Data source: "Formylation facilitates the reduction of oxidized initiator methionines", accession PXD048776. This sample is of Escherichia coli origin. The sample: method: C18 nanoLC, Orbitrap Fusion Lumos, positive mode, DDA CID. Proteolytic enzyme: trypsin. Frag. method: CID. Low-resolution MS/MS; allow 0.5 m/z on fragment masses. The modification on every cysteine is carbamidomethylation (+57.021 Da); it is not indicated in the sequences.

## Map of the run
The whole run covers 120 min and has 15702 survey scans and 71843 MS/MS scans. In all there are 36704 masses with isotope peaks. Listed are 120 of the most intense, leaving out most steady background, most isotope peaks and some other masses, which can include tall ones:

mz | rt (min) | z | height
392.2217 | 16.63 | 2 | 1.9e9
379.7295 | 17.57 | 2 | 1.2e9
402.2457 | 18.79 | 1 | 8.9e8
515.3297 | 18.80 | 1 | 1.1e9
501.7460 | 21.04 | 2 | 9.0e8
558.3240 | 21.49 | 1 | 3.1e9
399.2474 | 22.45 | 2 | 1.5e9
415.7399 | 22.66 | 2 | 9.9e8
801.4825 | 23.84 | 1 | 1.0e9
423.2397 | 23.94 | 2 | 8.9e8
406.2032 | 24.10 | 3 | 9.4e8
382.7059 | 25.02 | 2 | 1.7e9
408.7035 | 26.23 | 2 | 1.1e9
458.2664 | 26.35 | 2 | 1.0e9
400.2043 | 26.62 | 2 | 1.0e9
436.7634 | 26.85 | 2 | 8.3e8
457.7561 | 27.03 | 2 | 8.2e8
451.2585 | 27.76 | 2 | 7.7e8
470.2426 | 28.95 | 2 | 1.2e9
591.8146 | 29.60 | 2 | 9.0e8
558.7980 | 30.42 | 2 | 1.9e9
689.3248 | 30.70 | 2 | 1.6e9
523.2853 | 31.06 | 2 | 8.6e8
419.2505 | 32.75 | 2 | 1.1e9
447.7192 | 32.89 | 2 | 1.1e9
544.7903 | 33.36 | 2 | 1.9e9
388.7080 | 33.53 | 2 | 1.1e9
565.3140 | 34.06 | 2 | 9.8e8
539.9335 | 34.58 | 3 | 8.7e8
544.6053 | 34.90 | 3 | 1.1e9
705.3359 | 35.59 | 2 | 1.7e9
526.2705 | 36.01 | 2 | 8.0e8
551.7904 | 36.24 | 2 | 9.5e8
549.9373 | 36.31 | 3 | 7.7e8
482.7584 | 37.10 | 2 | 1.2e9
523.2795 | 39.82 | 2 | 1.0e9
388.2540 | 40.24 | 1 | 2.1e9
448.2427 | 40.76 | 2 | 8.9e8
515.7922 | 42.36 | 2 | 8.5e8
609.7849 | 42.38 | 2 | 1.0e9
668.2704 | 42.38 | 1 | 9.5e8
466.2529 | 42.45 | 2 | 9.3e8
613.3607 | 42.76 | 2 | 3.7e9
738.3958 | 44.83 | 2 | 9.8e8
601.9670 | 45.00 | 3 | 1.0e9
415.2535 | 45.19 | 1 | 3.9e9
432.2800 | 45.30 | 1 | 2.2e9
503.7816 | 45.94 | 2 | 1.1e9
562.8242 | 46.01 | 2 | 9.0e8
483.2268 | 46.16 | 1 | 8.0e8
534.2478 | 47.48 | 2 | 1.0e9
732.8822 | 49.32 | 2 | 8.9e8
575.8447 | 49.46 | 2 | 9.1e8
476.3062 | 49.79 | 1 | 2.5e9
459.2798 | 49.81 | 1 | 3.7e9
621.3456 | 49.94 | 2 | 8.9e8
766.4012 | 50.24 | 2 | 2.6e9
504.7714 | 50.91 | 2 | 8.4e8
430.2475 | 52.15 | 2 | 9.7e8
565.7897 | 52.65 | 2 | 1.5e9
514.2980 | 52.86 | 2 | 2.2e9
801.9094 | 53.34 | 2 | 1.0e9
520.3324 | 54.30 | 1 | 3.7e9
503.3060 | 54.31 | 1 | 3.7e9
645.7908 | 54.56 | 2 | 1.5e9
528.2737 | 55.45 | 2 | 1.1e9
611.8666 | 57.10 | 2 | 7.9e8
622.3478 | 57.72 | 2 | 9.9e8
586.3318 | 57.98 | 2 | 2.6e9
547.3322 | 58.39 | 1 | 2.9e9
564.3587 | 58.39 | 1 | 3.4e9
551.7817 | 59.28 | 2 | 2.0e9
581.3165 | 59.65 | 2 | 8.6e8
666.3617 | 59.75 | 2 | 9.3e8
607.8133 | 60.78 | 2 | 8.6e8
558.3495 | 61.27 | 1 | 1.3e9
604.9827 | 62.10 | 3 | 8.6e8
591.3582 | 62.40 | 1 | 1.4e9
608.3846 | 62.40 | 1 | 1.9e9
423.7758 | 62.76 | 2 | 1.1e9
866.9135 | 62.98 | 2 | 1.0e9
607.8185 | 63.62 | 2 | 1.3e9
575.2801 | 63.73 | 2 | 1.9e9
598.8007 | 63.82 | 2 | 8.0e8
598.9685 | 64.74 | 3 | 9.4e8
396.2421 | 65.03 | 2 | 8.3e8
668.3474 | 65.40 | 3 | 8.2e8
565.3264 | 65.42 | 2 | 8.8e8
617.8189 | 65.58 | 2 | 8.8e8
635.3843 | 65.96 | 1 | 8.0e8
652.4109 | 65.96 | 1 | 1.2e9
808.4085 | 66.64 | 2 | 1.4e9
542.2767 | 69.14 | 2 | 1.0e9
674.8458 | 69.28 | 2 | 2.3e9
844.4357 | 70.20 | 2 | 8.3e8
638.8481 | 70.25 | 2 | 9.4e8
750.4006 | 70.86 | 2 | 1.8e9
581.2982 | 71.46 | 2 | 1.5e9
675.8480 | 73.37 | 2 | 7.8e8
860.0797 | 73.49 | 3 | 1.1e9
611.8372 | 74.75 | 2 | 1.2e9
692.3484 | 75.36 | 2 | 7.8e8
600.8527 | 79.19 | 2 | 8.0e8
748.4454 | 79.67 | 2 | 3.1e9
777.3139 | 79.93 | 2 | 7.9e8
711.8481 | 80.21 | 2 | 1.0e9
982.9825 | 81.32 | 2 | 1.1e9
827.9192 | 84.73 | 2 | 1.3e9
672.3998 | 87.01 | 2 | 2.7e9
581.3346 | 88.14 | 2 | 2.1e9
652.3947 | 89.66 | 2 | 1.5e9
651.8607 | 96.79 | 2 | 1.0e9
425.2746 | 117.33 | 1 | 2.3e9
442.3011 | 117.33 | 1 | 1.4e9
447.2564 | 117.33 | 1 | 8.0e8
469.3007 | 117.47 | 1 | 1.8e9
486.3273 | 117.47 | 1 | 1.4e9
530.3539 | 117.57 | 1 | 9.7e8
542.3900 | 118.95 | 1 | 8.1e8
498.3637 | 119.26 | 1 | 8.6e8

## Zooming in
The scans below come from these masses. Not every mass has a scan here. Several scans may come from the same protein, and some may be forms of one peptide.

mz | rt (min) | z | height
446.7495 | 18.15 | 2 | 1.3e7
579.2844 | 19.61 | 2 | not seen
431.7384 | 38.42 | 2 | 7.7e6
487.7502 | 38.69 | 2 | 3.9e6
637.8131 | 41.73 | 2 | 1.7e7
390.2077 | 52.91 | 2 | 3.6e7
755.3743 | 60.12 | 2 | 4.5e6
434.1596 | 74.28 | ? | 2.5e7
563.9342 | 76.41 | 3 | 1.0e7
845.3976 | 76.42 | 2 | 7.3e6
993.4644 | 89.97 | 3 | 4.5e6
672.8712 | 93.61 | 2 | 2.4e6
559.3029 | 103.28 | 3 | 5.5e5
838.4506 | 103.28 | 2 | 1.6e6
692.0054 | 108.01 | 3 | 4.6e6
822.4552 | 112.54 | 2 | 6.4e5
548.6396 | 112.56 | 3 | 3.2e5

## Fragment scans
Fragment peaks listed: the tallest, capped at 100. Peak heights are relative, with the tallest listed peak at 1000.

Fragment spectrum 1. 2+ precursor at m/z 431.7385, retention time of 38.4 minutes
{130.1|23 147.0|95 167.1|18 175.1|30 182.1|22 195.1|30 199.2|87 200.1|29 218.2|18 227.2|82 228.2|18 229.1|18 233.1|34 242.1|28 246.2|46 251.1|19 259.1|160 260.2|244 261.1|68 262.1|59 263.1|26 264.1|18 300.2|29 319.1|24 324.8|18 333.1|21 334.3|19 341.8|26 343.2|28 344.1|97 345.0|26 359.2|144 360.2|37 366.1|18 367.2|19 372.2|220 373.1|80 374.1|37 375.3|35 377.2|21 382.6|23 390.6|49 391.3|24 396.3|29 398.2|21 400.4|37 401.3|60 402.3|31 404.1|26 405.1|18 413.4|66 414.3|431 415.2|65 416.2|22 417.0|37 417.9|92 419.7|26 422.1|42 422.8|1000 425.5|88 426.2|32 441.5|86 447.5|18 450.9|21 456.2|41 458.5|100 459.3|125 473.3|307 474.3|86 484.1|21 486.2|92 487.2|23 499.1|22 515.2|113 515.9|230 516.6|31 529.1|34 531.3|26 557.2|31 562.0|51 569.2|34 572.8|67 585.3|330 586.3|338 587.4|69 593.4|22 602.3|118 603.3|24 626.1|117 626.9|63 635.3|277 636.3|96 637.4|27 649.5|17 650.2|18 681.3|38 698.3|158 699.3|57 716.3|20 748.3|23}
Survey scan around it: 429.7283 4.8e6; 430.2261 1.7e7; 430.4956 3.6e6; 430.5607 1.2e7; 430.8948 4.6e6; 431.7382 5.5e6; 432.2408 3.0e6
Fragment ions: 422.8: precursor-H2O++; 586.3: y5; 585.3: b5-H2O; 473.3: y4; 260.2: y2; 372.2: b3-H2O; 259.1: b2-H2O; 698.3: b6-H2O; 359.2: y3; 147.0: y1; 486.2: b4-H2O; 474.3: y4 isotope; 373.1: b3-H2O isotope; 587.4: y5 isotope; 456.2: y4-NH3; 360.2: y3 isotope; 242.1: y2-H2O
Candidate: EM(ox)INVLK
Conf.: 0.99
Other contenders: n/a
From: 6,7-dimethyl-8-ribityllumazine synthase (ribH, P61717)

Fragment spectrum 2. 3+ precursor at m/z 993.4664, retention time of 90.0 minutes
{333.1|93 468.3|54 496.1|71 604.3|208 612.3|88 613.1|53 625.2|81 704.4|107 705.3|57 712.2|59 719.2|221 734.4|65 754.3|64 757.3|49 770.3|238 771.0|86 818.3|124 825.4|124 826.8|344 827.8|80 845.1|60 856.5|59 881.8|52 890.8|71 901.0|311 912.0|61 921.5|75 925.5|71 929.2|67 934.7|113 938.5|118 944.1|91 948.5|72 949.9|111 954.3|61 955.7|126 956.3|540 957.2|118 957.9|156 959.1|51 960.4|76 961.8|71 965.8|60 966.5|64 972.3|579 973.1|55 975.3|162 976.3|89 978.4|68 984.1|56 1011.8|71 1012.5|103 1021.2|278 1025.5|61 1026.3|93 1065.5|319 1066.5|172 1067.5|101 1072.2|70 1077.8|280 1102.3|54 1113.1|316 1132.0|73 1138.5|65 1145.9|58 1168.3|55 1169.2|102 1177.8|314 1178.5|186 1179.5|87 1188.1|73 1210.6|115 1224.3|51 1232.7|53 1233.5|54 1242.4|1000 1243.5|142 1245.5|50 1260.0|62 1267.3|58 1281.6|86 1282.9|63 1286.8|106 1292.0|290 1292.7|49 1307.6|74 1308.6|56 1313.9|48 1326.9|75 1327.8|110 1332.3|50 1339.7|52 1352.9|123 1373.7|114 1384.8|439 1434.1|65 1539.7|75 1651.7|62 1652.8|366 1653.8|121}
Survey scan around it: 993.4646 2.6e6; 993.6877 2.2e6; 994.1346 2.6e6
Fragment ions: 1242.4: y22++; 956.3: y17++; 1384.8: y25++; 1065.5: y10; 1113.1: y20++; 1177.8: y21++; 901.0: b16++; 1292.0: y23++; 1077.8: y19++; 1021.2: y18++; 719.2: y7; 604.3: y6; 1178.5: y11; 1066.5: y10 isotope; 957.9: b17++; 825.4: b8; 818.3: y8; 938.5: b9; 1179.5: y11 isotope; 625.2: b6; 960.4: y9-H2O; 1307.6: y12; 1188.1: b21++; 496.1: b5; 978.4: y9; 1138.5: b11; 754.3: b7; 856.5: y15++; 1308.6: y12 isotope
Candidate: LPDAVEEAIEAEM(ox)EKEISCVDSAELGK
Conf.: 0.99
Other contenders: n/a
From: Phosphoglucosamine mutase (glmM, P31120)

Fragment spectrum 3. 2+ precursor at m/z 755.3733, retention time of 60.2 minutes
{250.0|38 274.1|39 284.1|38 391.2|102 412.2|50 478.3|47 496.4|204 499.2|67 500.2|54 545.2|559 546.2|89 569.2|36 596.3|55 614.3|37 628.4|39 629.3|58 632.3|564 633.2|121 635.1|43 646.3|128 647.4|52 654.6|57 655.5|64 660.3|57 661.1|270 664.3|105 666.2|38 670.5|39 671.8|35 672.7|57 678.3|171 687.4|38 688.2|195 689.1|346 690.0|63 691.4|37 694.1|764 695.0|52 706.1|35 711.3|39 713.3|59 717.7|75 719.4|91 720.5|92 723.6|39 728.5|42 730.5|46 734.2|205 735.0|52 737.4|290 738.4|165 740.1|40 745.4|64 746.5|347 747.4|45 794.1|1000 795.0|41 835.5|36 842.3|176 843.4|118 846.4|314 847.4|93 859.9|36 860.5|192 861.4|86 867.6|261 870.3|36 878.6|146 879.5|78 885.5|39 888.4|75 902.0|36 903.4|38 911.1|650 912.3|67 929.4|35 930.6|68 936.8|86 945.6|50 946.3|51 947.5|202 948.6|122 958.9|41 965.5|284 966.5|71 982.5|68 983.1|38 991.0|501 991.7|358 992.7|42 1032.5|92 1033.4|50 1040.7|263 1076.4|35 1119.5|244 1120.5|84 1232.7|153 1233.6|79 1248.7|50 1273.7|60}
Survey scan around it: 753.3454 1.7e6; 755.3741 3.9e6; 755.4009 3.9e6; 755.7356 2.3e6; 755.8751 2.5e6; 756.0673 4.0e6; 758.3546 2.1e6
Fragment ions: 632.3: y6; 545.2: y5; 746.5: precursor-H2O++; 689.1: b13++; 846.4: y8; 965.5: b9; 1119.5: y11; 947.5: b9-H2O; 860.5: b8-H2O; 1232.7: y12; 878.6: b8; 646.3: b6-H2O; 948.6: b9-H2O isotope; 633.2: y6 isotope; 664.3: b6; 391.2: b3; 847.4: y8 isotope; 1032.5: y10; 546.2: y5 isotope; 1120.5: y11 isotope; 1233.6: y12 isotope; 879.5: b8 isotope; 966.5: b9 isotope; 745.4: y7; 1248.7: b12; 1033.4: y10 isotope; 478.3: b4; 250.0: a2; 614.3: y6-H2O
Candidate: NYLSSVTLSPADKD
Conf.: 0.99
Other contenders: n/a
From: Transcriptional regulatory protein RcsB (rcsB, P69409)

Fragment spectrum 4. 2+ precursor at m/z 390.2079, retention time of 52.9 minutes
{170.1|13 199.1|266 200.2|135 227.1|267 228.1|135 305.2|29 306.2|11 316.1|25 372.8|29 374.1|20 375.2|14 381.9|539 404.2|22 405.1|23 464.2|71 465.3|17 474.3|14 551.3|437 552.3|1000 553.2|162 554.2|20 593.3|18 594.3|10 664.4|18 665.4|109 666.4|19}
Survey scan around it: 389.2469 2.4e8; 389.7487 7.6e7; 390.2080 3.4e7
Fragment ions: -
Candidate: none found

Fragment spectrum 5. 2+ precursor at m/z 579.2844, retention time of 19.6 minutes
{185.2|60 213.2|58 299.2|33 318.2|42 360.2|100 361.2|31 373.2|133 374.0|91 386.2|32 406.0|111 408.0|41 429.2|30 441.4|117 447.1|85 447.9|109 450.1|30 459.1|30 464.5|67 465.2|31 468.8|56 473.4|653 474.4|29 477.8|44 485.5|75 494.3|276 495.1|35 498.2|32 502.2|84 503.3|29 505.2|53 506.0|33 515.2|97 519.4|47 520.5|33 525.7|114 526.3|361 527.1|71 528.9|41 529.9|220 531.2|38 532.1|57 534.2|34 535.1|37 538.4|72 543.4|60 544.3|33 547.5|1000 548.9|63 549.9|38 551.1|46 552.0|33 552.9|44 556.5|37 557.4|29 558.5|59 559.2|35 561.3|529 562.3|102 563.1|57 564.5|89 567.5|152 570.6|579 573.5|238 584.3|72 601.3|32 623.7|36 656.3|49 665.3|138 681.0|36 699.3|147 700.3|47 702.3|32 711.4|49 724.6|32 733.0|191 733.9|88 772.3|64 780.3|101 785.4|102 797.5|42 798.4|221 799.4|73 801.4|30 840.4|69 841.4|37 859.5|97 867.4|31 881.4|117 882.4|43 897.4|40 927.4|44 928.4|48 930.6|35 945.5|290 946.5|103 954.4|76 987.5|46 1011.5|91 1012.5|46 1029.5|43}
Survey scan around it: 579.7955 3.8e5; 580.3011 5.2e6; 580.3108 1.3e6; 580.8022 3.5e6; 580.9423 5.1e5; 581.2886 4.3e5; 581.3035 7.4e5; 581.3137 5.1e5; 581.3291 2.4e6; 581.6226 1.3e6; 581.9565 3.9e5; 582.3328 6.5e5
Fragment ions: 473.4: y8++; 570.6: precursor-H2O++; 945.5: y8; 798.4: y7; 529.9: y9++; 699.3: y6; 441.4: b4-H2O; 946.5: y8 isotope; 780.3: y7-H2O; 360.2: b3; 1011.5: b9; 447.1: y4; 799.4: y7 isotope; 584.3: y5; 840.4: b7; 185.2: a2; 213.2: b2; 711.4: b6; 928.4: y8-NH3; 700.3: y6 isotope; 1012.5: b9 isotope; 927.4: y8-H2O; 318.2: y3; 897.4: b8; 841.4: b7 isotope; 361.2: b3 isotope; 429.2: y4-H2O
Candidate: VIM(ox)VDHEGNK
Conf.: 0.99
Other contenders: n/a
From: Phosphoglucosamine mutase (glmM, P31120)

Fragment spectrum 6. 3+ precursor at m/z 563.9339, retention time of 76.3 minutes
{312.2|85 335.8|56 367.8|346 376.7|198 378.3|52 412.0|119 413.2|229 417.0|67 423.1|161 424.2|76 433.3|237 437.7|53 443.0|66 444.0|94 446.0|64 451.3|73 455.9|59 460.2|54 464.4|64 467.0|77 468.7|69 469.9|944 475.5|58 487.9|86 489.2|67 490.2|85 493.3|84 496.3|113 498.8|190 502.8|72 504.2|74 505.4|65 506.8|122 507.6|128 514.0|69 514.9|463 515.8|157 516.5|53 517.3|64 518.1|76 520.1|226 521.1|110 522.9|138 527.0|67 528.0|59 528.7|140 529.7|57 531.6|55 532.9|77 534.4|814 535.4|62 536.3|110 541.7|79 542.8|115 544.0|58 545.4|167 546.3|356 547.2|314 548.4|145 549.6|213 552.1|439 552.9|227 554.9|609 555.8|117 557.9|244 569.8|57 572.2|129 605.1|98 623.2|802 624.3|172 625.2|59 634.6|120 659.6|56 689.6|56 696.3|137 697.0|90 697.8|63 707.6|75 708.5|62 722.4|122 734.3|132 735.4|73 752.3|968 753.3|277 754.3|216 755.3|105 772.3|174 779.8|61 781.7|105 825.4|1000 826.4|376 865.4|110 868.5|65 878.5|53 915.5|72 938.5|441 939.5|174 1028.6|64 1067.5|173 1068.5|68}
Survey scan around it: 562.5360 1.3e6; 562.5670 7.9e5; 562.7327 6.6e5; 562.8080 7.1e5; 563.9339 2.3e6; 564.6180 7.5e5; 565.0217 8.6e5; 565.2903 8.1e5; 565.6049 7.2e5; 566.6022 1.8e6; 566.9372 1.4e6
Against scan 2, the neutral mass is about 1288.60 Da lighter. Shared peaks include that scan's b5, b8 and b9. Shifted by that mass, divided by the ion's charge: scan 2's y17++ to 312.2 (y5++ here), y18++ to 376.7 (y6++ here), y19++ to 433.3 (y7++ here), y20++ to 468.7 (y8++ here).
Fragment ions: 825.4: b8; 752.3: y6; 469.9: b9++; 534.4: b10++; 623.2: y5; 938.5: b9; 552.1: y4; 826.4: b8 isotope; 753.3: y6 isotope; 557.9: precursor-H2O+++; 433.3: y7++; 413.2: b8++; 376.7: y6++; 772.3: b14++; 939.5: b9 isotope; 1067.5: b10; 624.3: y5 isotope; 423.1: y3; 734.3: y6-H2O; 634.6: b12++; 496.3: b5; 865.4: y7; 312.2: y5++; 735.4: y6-H2O isotope; 468.7: y8++; 1068.5: b10 isotope; 569.8: b11++
Candidate: LPDAVEEAIEAEM(ox)EK
Conf.: 0.99
Other contenders: n/a
From: Phosphoglucosamine mutase (glmM, P31120)

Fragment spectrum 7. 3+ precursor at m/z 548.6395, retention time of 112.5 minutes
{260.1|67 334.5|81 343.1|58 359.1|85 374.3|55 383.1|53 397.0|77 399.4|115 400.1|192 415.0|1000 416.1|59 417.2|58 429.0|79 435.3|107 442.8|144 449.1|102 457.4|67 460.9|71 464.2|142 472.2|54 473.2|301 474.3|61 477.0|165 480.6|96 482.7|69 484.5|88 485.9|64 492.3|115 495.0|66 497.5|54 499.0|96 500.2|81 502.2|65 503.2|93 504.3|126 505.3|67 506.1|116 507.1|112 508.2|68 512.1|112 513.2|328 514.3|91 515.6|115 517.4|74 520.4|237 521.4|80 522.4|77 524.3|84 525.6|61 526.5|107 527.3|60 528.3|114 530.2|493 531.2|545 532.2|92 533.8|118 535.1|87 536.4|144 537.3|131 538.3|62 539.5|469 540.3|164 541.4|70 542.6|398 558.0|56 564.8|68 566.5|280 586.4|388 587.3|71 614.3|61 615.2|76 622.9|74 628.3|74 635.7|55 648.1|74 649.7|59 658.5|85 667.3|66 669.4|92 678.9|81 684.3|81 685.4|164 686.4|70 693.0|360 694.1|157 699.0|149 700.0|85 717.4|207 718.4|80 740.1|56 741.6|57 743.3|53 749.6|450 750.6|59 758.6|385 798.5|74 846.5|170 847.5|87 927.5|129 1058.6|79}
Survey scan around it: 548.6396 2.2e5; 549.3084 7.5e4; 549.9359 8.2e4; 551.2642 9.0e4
Fragment ions: 530.2: b11++; 749.6: b15++; 542.6: precursor-H2O+++; 586.4: y5 or b12++; 758.6: y14++; 693.0: b14++; 513.2: b6; 473.2: y4; 566.5: y10++; 717.4: y6; 846.5: y7; 685.4: b8; 464.2: b10++; 927.5: b10; 480.6: y8++; 514.3: b6 isotope; 847.5: y7 isotope; 359.1: y3 or y6++; 658.5: y12++; 718.4: y6 isotope; 1058.6: b11; 798.5: b9; 622.9: y11++; 686.4: b8 isotope; 260.1: y2; 667.3: b8-H2O; 474.3: y4 isotope; 614.3: b7; 343.1: b8++
Candidate: GAEAALTALEMINVLK
Conf.: 0.99
Other contenders: n/a
From: 6,7-dimethyl-8-ribityllumazine synthase (ribH, P61717)

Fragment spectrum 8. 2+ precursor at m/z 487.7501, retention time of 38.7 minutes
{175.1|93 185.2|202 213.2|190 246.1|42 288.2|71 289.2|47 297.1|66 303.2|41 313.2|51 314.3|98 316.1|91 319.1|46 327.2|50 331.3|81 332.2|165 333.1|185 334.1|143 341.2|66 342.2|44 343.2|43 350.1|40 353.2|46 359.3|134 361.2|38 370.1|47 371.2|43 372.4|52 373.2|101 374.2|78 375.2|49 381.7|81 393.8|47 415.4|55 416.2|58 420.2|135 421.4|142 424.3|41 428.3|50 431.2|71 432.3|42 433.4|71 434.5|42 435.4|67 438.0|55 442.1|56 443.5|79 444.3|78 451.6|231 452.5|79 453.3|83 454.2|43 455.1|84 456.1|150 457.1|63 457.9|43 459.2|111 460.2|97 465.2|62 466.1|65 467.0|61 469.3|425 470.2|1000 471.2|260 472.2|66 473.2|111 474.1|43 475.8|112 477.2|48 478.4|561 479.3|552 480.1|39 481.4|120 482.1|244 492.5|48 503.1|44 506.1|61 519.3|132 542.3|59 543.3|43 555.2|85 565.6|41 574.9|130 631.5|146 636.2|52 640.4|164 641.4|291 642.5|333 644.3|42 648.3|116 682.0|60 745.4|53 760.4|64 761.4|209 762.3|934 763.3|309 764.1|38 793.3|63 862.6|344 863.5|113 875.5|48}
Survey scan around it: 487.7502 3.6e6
Fragment ions: 762.3: y6; 478.4: precursor-H2O++; 763.3: y6 isotope; 185.2: a2; 213.2: b2; 456.1: b4; 420.2: y3; 519.3: y4; 648.3: y5; 555.2: b5; 381.7: y6++; 457.1: b4 isotope; 793.3: b7; 327.2: b3; 875.5: y7; 319.1: y2
Candidate: VLNEVTHY
Conf.: 0.99
Other contenders: n/a
From: Multidrug efflux pump subunit AcrB (acrB, P31224)

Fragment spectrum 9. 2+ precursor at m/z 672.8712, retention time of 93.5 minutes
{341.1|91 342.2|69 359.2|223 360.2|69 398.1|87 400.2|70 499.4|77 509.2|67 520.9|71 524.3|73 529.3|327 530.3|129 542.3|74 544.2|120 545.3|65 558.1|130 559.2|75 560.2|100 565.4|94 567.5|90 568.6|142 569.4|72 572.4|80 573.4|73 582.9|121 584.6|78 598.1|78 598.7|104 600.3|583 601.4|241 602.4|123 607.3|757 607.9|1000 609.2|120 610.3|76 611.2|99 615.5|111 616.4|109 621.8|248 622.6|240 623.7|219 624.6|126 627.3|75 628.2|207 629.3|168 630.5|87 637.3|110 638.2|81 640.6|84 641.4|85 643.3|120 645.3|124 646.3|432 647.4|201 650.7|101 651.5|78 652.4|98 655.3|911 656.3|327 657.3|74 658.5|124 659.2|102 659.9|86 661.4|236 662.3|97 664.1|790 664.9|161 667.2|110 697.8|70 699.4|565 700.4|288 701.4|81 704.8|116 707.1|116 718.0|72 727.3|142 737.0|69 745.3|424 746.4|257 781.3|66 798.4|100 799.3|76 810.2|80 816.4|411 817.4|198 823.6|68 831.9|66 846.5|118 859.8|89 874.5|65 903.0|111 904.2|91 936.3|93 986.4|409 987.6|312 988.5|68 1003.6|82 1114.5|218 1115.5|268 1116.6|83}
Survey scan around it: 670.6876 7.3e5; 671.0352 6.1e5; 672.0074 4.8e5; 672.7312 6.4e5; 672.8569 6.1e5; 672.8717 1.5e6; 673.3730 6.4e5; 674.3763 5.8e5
Fragment ions: 664.1: precursor-H2O++; 600.3: y6; 699.4: y7; 646.3: b7; 745.3: b8; 816.4: b9; 986.4: b11; 529.3: y5; 987.6: b11 isotope; 700.4: y7 isotope; 746.4: b8 isotope; 601.4: y6 isotope; 359.2: y3; 1114.5: b12; 628.2: b7-H2O; 647.4: b7 isotope; 817.4: b9 isotope; 727.3: b8-H2O; 530.3: y5 isotope; 798.4: b9-H2O; 360.2: y3 isotope
Candidate: TTTGDGIVAGLQVL
Conf.: 0.90
Other contenders: n/a
From: Phosphoglucosamine mutase (glmM, P31120)

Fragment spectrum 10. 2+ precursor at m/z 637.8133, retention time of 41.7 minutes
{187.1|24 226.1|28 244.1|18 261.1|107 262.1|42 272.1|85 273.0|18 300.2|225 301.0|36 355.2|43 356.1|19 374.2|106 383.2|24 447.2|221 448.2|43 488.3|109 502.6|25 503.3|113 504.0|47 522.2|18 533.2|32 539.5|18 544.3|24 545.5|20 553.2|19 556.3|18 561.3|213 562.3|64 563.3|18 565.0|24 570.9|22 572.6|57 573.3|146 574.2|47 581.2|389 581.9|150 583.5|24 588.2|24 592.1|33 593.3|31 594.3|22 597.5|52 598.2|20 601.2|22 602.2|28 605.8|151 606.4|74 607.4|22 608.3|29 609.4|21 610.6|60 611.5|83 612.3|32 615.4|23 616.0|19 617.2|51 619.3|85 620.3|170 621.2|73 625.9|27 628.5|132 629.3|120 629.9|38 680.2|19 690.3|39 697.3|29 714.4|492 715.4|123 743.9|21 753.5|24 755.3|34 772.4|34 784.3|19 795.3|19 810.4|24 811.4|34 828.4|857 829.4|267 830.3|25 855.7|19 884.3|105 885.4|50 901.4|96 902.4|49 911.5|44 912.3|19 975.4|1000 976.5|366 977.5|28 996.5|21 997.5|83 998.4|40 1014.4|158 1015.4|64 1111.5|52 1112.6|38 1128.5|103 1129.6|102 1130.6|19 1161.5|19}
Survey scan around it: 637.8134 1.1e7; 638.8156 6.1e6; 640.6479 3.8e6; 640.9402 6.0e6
Fragment ions: 975.4: y8; 828.4: y7; 714.4: y6; 581.2: y9++; 976.5: y8 isotope; 829.4: y7 isotope; 300.2: b2; 447.2: b3; 561.3: b4; 1014.4: b8; 715.4: y6 isotope; 503.3: y4; 488.3: y8++; 261.1: y2; 374.2: y3; 884.3: b7-NH3; 1128.5: b9; 901.4: b7; 272.1: a2; 997.5: b8-NH3; 1015.4: b8 isotope; 562.3: b4 isotope; 1111.5: b9-NH3; 885.4: b7-NH3 isotope; 902.4: b7 isotope; 448.2: b3 isotope; 998.4: b8-NH3 isotope; 1112.6: b9-NH3 isotope; 755.3: b6-NH3; 772.4: b6; 811.4: y7-NH3; 533.2: a4; 697.3: y6-NH3; 544.3: b4-NH3; 810.4: y7-H2O; 996.5: b8-H2O
Candidate: IWM(ox)NPNELNK
Conf.: 0.99
Other contenders: n/a
From: Multidrug efflux pump subunit AcrB (acrB, P31224)

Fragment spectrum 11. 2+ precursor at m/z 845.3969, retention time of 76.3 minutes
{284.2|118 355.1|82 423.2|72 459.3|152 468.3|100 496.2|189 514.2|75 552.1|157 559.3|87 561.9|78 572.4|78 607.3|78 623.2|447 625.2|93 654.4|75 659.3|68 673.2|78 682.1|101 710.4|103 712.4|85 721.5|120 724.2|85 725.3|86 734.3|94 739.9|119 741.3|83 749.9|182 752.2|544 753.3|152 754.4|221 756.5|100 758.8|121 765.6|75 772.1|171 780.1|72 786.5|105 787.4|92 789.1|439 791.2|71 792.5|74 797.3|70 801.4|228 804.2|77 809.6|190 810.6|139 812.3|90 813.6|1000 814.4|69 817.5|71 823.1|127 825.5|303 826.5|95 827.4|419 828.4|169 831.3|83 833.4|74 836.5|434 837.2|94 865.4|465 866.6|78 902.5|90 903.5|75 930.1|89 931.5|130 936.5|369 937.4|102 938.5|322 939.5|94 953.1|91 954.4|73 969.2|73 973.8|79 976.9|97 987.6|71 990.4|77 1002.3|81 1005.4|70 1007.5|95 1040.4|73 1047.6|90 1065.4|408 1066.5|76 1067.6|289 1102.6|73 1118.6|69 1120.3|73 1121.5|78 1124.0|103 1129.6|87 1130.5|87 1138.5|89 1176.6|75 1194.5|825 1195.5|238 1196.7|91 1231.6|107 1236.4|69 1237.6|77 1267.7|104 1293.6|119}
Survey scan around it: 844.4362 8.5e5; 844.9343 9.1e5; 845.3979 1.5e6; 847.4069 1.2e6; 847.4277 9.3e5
The same neutral mass as scan 6, in a different charge state and at about the same time. Recurring here: scan 6's b8, b9, b10, y3, y4, y5, y6 and y7.
Fragment ions: 1194.5: y10; 752.2: y6; 865.4: y7; 623.2: y5; 789.1: y14++; 836.5: precursor-H2O++; 1065.4: y9; 936.5: y8; 938.5: b9; 825.5: b8; 1067.6: b10; 1195.5: y10 isotope; 754.4: b7; 496.2: b5; 552.1: y4; 753.3: y6 isotope; 1293.6: y11; 1267.7: b12; 937.4: y8 isotope; 468.3: a5; 826.5: b8 isotope; 939.5: b9 isotope; 734.3: y6-H2O; 625.2: b6; 1138.5: b11; 607.3: b6-H2O; 866.6: y7 isotope; 1066.5: y9 isotope; 1176.6: y10-H2O; 423.2: y3; 797.3: a8
Candidate: LPDAVEEAIEAEM(ox)EK
Conf.: 0.99
Other contenders: n/a
From: Phosphoglucosamine mutase (glmM, P31120)

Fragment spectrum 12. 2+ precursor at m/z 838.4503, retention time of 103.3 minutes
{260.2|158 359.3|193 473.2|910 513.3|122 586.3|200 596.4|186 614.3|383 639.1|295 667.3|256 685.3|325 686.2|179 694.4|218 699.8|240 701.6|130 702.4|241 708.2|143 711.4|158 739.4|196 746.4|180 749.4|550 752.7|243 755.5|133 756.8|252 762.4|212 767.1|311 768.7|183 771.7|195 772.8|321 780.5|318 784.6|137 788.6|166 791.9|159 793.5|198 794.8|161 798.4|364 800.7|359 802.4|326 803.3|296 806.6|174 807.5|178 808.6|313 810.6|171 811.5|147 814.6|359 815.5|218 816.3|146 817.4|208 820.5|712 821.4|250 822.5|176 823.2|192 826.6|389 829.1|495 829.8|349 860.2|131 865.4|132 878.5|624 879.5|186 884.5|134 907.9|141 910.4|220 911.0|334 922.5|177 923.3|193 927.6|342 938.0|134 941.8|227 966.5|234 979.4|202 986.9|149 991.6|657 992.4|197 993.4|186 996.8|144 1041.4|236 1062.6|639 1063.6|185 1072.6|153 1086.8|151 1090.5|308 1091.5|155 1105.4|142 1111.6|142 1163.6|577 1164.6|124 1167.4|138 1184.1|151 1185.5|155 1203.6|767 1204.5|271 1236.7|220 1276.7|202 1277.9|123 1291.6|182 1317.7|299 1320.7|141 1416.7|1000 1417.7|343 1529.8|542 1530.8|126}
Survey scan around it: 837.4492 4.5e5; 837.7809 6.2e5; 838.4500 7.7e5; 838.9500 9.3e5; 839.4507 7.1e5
Against scan 7, the neutral mass is about 31.99 Da heavier. Recurring here: that scan's b6, b7, b8, b9, b10, y2 and y4. Moved by the same mass: that scan's b11 to 1090.5, y6 to 749.4, y7 to 878.5.
Fragment ions: 1416.7: b14; 473.2: y4; 1203.6: b12; 991.6: y8; 1062.6: y9; 878.5: y7; 1163.6: y10; 749.4: y6; 1529.8: b15; 829.1: precursor-H2O++; 614.3: b7; 798.4: b9; 1417.7: b14 isotope; 927.6: b10; 685.3: b8; 1090.5: b11; 1317.7: b13; 1204.5: b12 isotope; 667.3: b8-H2O; 1276.7: y11; 586.3: y5; 992.4: y8 isotope; 359.3: y3; 879.5: y7 isotope; 1063.6: y9 isotope; 686.2: b8 isotope; 260.2: y2; 1185.5: b12-H2O; 1091.5: b11 isotope; 1072.6: b11-H2O; 1164.6: y10 isotope; 1277.9: y11 isotope; 513.3: b6
Candidate: GAEAALTALEM(diox)INVLK
Conf.: 0.90
Other contenders: n/a
From: 6,7-dimethyl-8-ribityllumazine synthase (ribH, P61717)

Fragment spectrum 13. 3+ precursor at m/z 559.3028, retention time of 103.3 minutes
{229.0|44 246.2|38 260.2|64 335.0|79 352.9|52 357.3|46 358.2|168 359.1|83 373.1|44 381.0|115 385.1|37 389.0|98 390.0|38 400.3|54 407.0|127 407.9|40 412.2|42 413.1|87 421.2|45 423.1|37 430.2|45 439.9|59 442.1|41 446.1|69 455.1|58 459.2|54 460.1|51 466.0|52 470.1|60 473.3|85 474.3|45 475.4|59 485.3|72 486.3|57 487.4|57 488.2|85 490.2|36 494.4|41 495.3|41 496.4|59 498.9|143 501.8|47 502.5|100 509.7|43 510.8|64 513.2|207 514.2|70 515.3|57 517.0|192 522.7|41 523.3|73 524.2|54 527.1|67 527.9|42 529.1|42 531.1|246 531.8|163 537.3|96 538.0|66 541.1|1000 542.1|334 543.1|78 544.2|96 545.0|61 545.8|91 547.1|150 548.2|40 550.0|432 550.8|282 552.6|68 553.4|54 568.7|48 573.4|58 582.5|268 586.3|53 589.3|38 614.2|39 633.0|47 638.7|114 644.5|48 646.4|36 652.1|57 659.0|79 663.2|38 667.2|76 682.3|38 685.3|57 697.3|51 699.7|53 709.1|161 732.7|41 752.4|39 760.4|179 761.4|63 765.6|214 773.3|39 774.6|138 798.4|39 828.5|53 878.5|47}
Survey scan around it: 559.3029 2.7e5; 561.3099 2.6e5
The same neutral mass as scan 12, in a different charge state and at about the same time. The peaks in common include that scan's b6, b8, b9, y2, y4 and y7.
Fragment ions: 582.5: y10++; 765.6: b15++ or y14-H2O++; 513.2: b6; 531.8: y9++; 709.1: b14++; 774.6: y14++; 638.7: y11++; 545.8: b11++; 473.3: y4; 514.2: b6 isotope; 260.2: y2; 685.3: b8; 400.3: b5; 878.5: y7; 798.4: b9
Candidate: GAEAALTALEM(diox)INVLK
Conf.: 0.90
Other contenders: n/a
From: 6,7-dimethyl-8-ribityllumazine synthase (ribH, P61717)

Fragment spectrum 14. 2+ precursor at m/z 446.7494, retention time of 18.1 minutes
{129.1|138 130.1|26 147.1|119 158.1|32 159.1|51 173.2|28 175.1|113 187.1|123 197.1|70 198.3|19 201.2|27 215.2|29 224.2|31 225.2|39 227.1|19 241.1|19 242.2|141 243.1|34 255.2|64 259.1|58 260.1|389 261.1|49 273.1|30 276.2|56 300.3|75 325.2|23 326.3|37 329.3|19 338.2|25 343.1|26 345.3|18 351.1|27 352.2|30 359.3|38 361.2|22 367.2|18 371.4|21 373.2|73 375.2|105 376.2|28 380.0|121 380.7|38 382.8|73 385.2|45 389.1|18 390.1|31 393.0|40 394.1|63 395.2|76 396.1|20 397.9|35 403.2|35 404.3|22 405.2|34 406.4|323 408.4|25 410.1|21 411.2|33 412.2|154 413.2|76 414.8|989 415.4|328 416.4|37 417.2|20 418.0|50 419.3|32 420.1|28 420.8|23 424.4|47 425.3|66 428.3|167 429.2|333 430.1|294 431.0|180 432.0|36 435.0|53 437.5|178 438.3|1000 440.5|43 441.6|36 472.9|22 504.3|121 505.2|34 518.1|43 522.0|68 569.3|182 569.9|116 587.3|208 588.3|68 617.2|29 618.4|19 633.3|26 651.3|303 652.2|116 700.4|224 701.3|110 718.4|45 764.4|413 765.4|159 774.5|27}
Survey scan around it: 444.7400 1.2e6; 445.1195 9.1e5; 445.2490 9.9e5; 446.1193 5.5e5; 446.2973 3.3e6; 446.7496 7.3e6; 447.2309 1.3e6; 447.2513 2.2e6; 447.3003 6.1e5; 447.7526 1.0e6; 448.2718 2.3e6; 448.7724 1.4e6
Fragment ions: 764.4: y6; 651.3: y5; 700.4: b6-H2O; 765.4: y6 isotope; 242.2: b2; 504.3: y4; 652.2: y5 isotope; 175.1: y1; 375.2: y3; 276.2: y2; 718.4: b6; 225.2: b2-NH3; 505.2: y4 isotope; 224.2: b2-H2O; 376.2: y3 isotope; 633.3: y5-H2O; 361.2: a3
Candidate: KLM(ox)EVTR
Conf.: 0.99
Other contenders: n/a
From: Peptide chain release factor 3 (prfC, P0A7I6)

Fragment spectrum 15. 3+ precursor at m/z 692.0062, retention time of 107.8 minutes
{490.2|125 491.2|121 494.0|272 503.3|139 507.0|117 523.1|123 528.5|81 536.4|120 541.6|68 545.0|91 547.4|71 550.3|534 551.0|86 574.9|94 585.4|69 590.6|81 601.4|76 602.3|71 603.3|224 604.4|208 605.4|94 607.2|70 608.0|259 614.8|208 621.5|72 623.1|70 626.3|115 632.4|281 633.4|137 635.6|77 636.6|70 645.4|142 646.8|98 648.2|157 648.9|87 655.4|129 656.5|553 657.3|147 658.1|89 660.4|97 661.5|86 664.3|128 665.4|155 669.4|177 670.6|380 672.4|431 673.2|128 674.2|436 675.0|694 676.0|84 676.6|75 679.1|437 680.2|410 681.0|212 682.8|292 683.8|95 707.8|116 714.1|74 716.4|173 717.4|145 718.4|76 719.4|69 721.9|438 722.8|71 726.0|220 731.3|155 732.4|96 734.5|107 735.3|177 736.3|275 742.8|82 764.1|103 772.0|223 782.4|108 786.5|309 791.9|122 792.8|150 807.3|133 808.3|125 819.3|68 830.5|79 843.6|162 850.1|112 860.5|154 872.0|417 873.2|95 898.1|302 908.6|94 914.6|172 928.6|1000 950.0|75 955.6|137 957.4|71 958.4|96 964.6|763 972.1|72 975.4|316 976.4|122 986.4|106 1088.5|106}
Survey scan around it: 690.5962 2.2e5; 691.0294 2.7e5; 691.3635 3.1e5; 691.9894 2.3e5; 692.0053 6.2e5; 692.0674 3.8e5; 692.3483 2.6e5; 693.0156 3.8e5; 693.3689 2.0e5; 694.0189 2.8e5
Fragment ions: 964.6: b16++; 550.3: b9++; 721.9: b12++; 672.4: b11++; 975.4: y8; 786.5: b13++; 632.4: y5; 494.0: b8++; 608.0: b10++; 843.6: b14++; 731.3: y6; 860.5: y7; 503.3: y4; 633.4: y5 isotope; 976.4: y8 isotope; 1088.5: y9; 986.4: b8; 732.4: y6 isotope; 545.0: y9++; 601.4: y10++
Candidate: DIRDPM(ox)ELLDEVENELK
Conf.: 0.99
Other contenders: n/a
From: Peptide chain release factor 3 (prfC, P0A7I6)

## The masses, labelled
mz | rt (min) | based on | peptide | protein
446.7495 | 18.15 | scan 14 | KLM(ox)EVTR | prfC
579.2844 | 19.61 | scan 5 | VIM(ox)VDHEGNK | glmM
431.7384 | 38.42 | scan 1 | EM(ox)INVLK | ribH
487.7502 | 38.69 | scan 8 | VLNEVTHY | acrB
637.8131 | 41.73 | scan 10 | IWM(ox)NPNELNK | acrB
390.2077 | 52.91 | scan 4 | unknown | -
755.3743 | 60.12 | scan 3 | NYLSSVTLSPADKD | rcsB
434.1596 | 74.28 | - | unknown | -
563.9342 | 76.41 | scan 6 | LPDAVEEAIEAEM(ox)EK | glmM
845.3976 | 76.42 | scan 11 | LPDAVEEAIEAEM(ox)EK | glmM
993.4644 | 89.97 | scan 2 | LPDAVEEAIEAEM(ox)EKEISCVDSAELGK | glmM
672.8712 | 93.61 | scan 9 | TTTGDGIVAGLQVL | glmM
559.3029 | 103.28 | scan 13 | GAEAALTALEM(diox)INVLK | ribH
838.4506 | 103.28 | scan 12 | GAEAALTALEM(diox)INVLK | ribH
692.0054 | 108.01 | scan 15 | DIRDPM(ox)ELLDEVENELK | prfC
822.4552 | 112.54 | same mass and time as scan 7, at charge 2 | GAEAALTALEMINVLK | ribH
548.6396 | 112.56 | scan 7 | GAEAALTALEMINVLK | ribH

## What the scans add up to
- Scans 1, 7, 12 and 13: 2 peptides of 6,7-dimethyl-8-ribityllumazine synthase (ribH, P61717). These scans cover residues 137-152 of its 156 residues.
- Scans 2, 5, 6, 9 and 11: 4 peptides of Phosphoglucosamine mutase (glmM, P31120). These scans cover residues 121-147, 247-256 and 336-349 of its 445 residues.
- Scans 8 and 10: 2 peptides of Multidrug efflux pump subunit AcrB (acrB, P31224). These scans cover residues 186-195 and 590-597 of its 1049 residues.
- Scans 14 and 15: 2 peptides of Peptide chain release factor 3 (prfC, P0A7I6). These scans cover residues 125-131 and 147-163 of its 529 residues.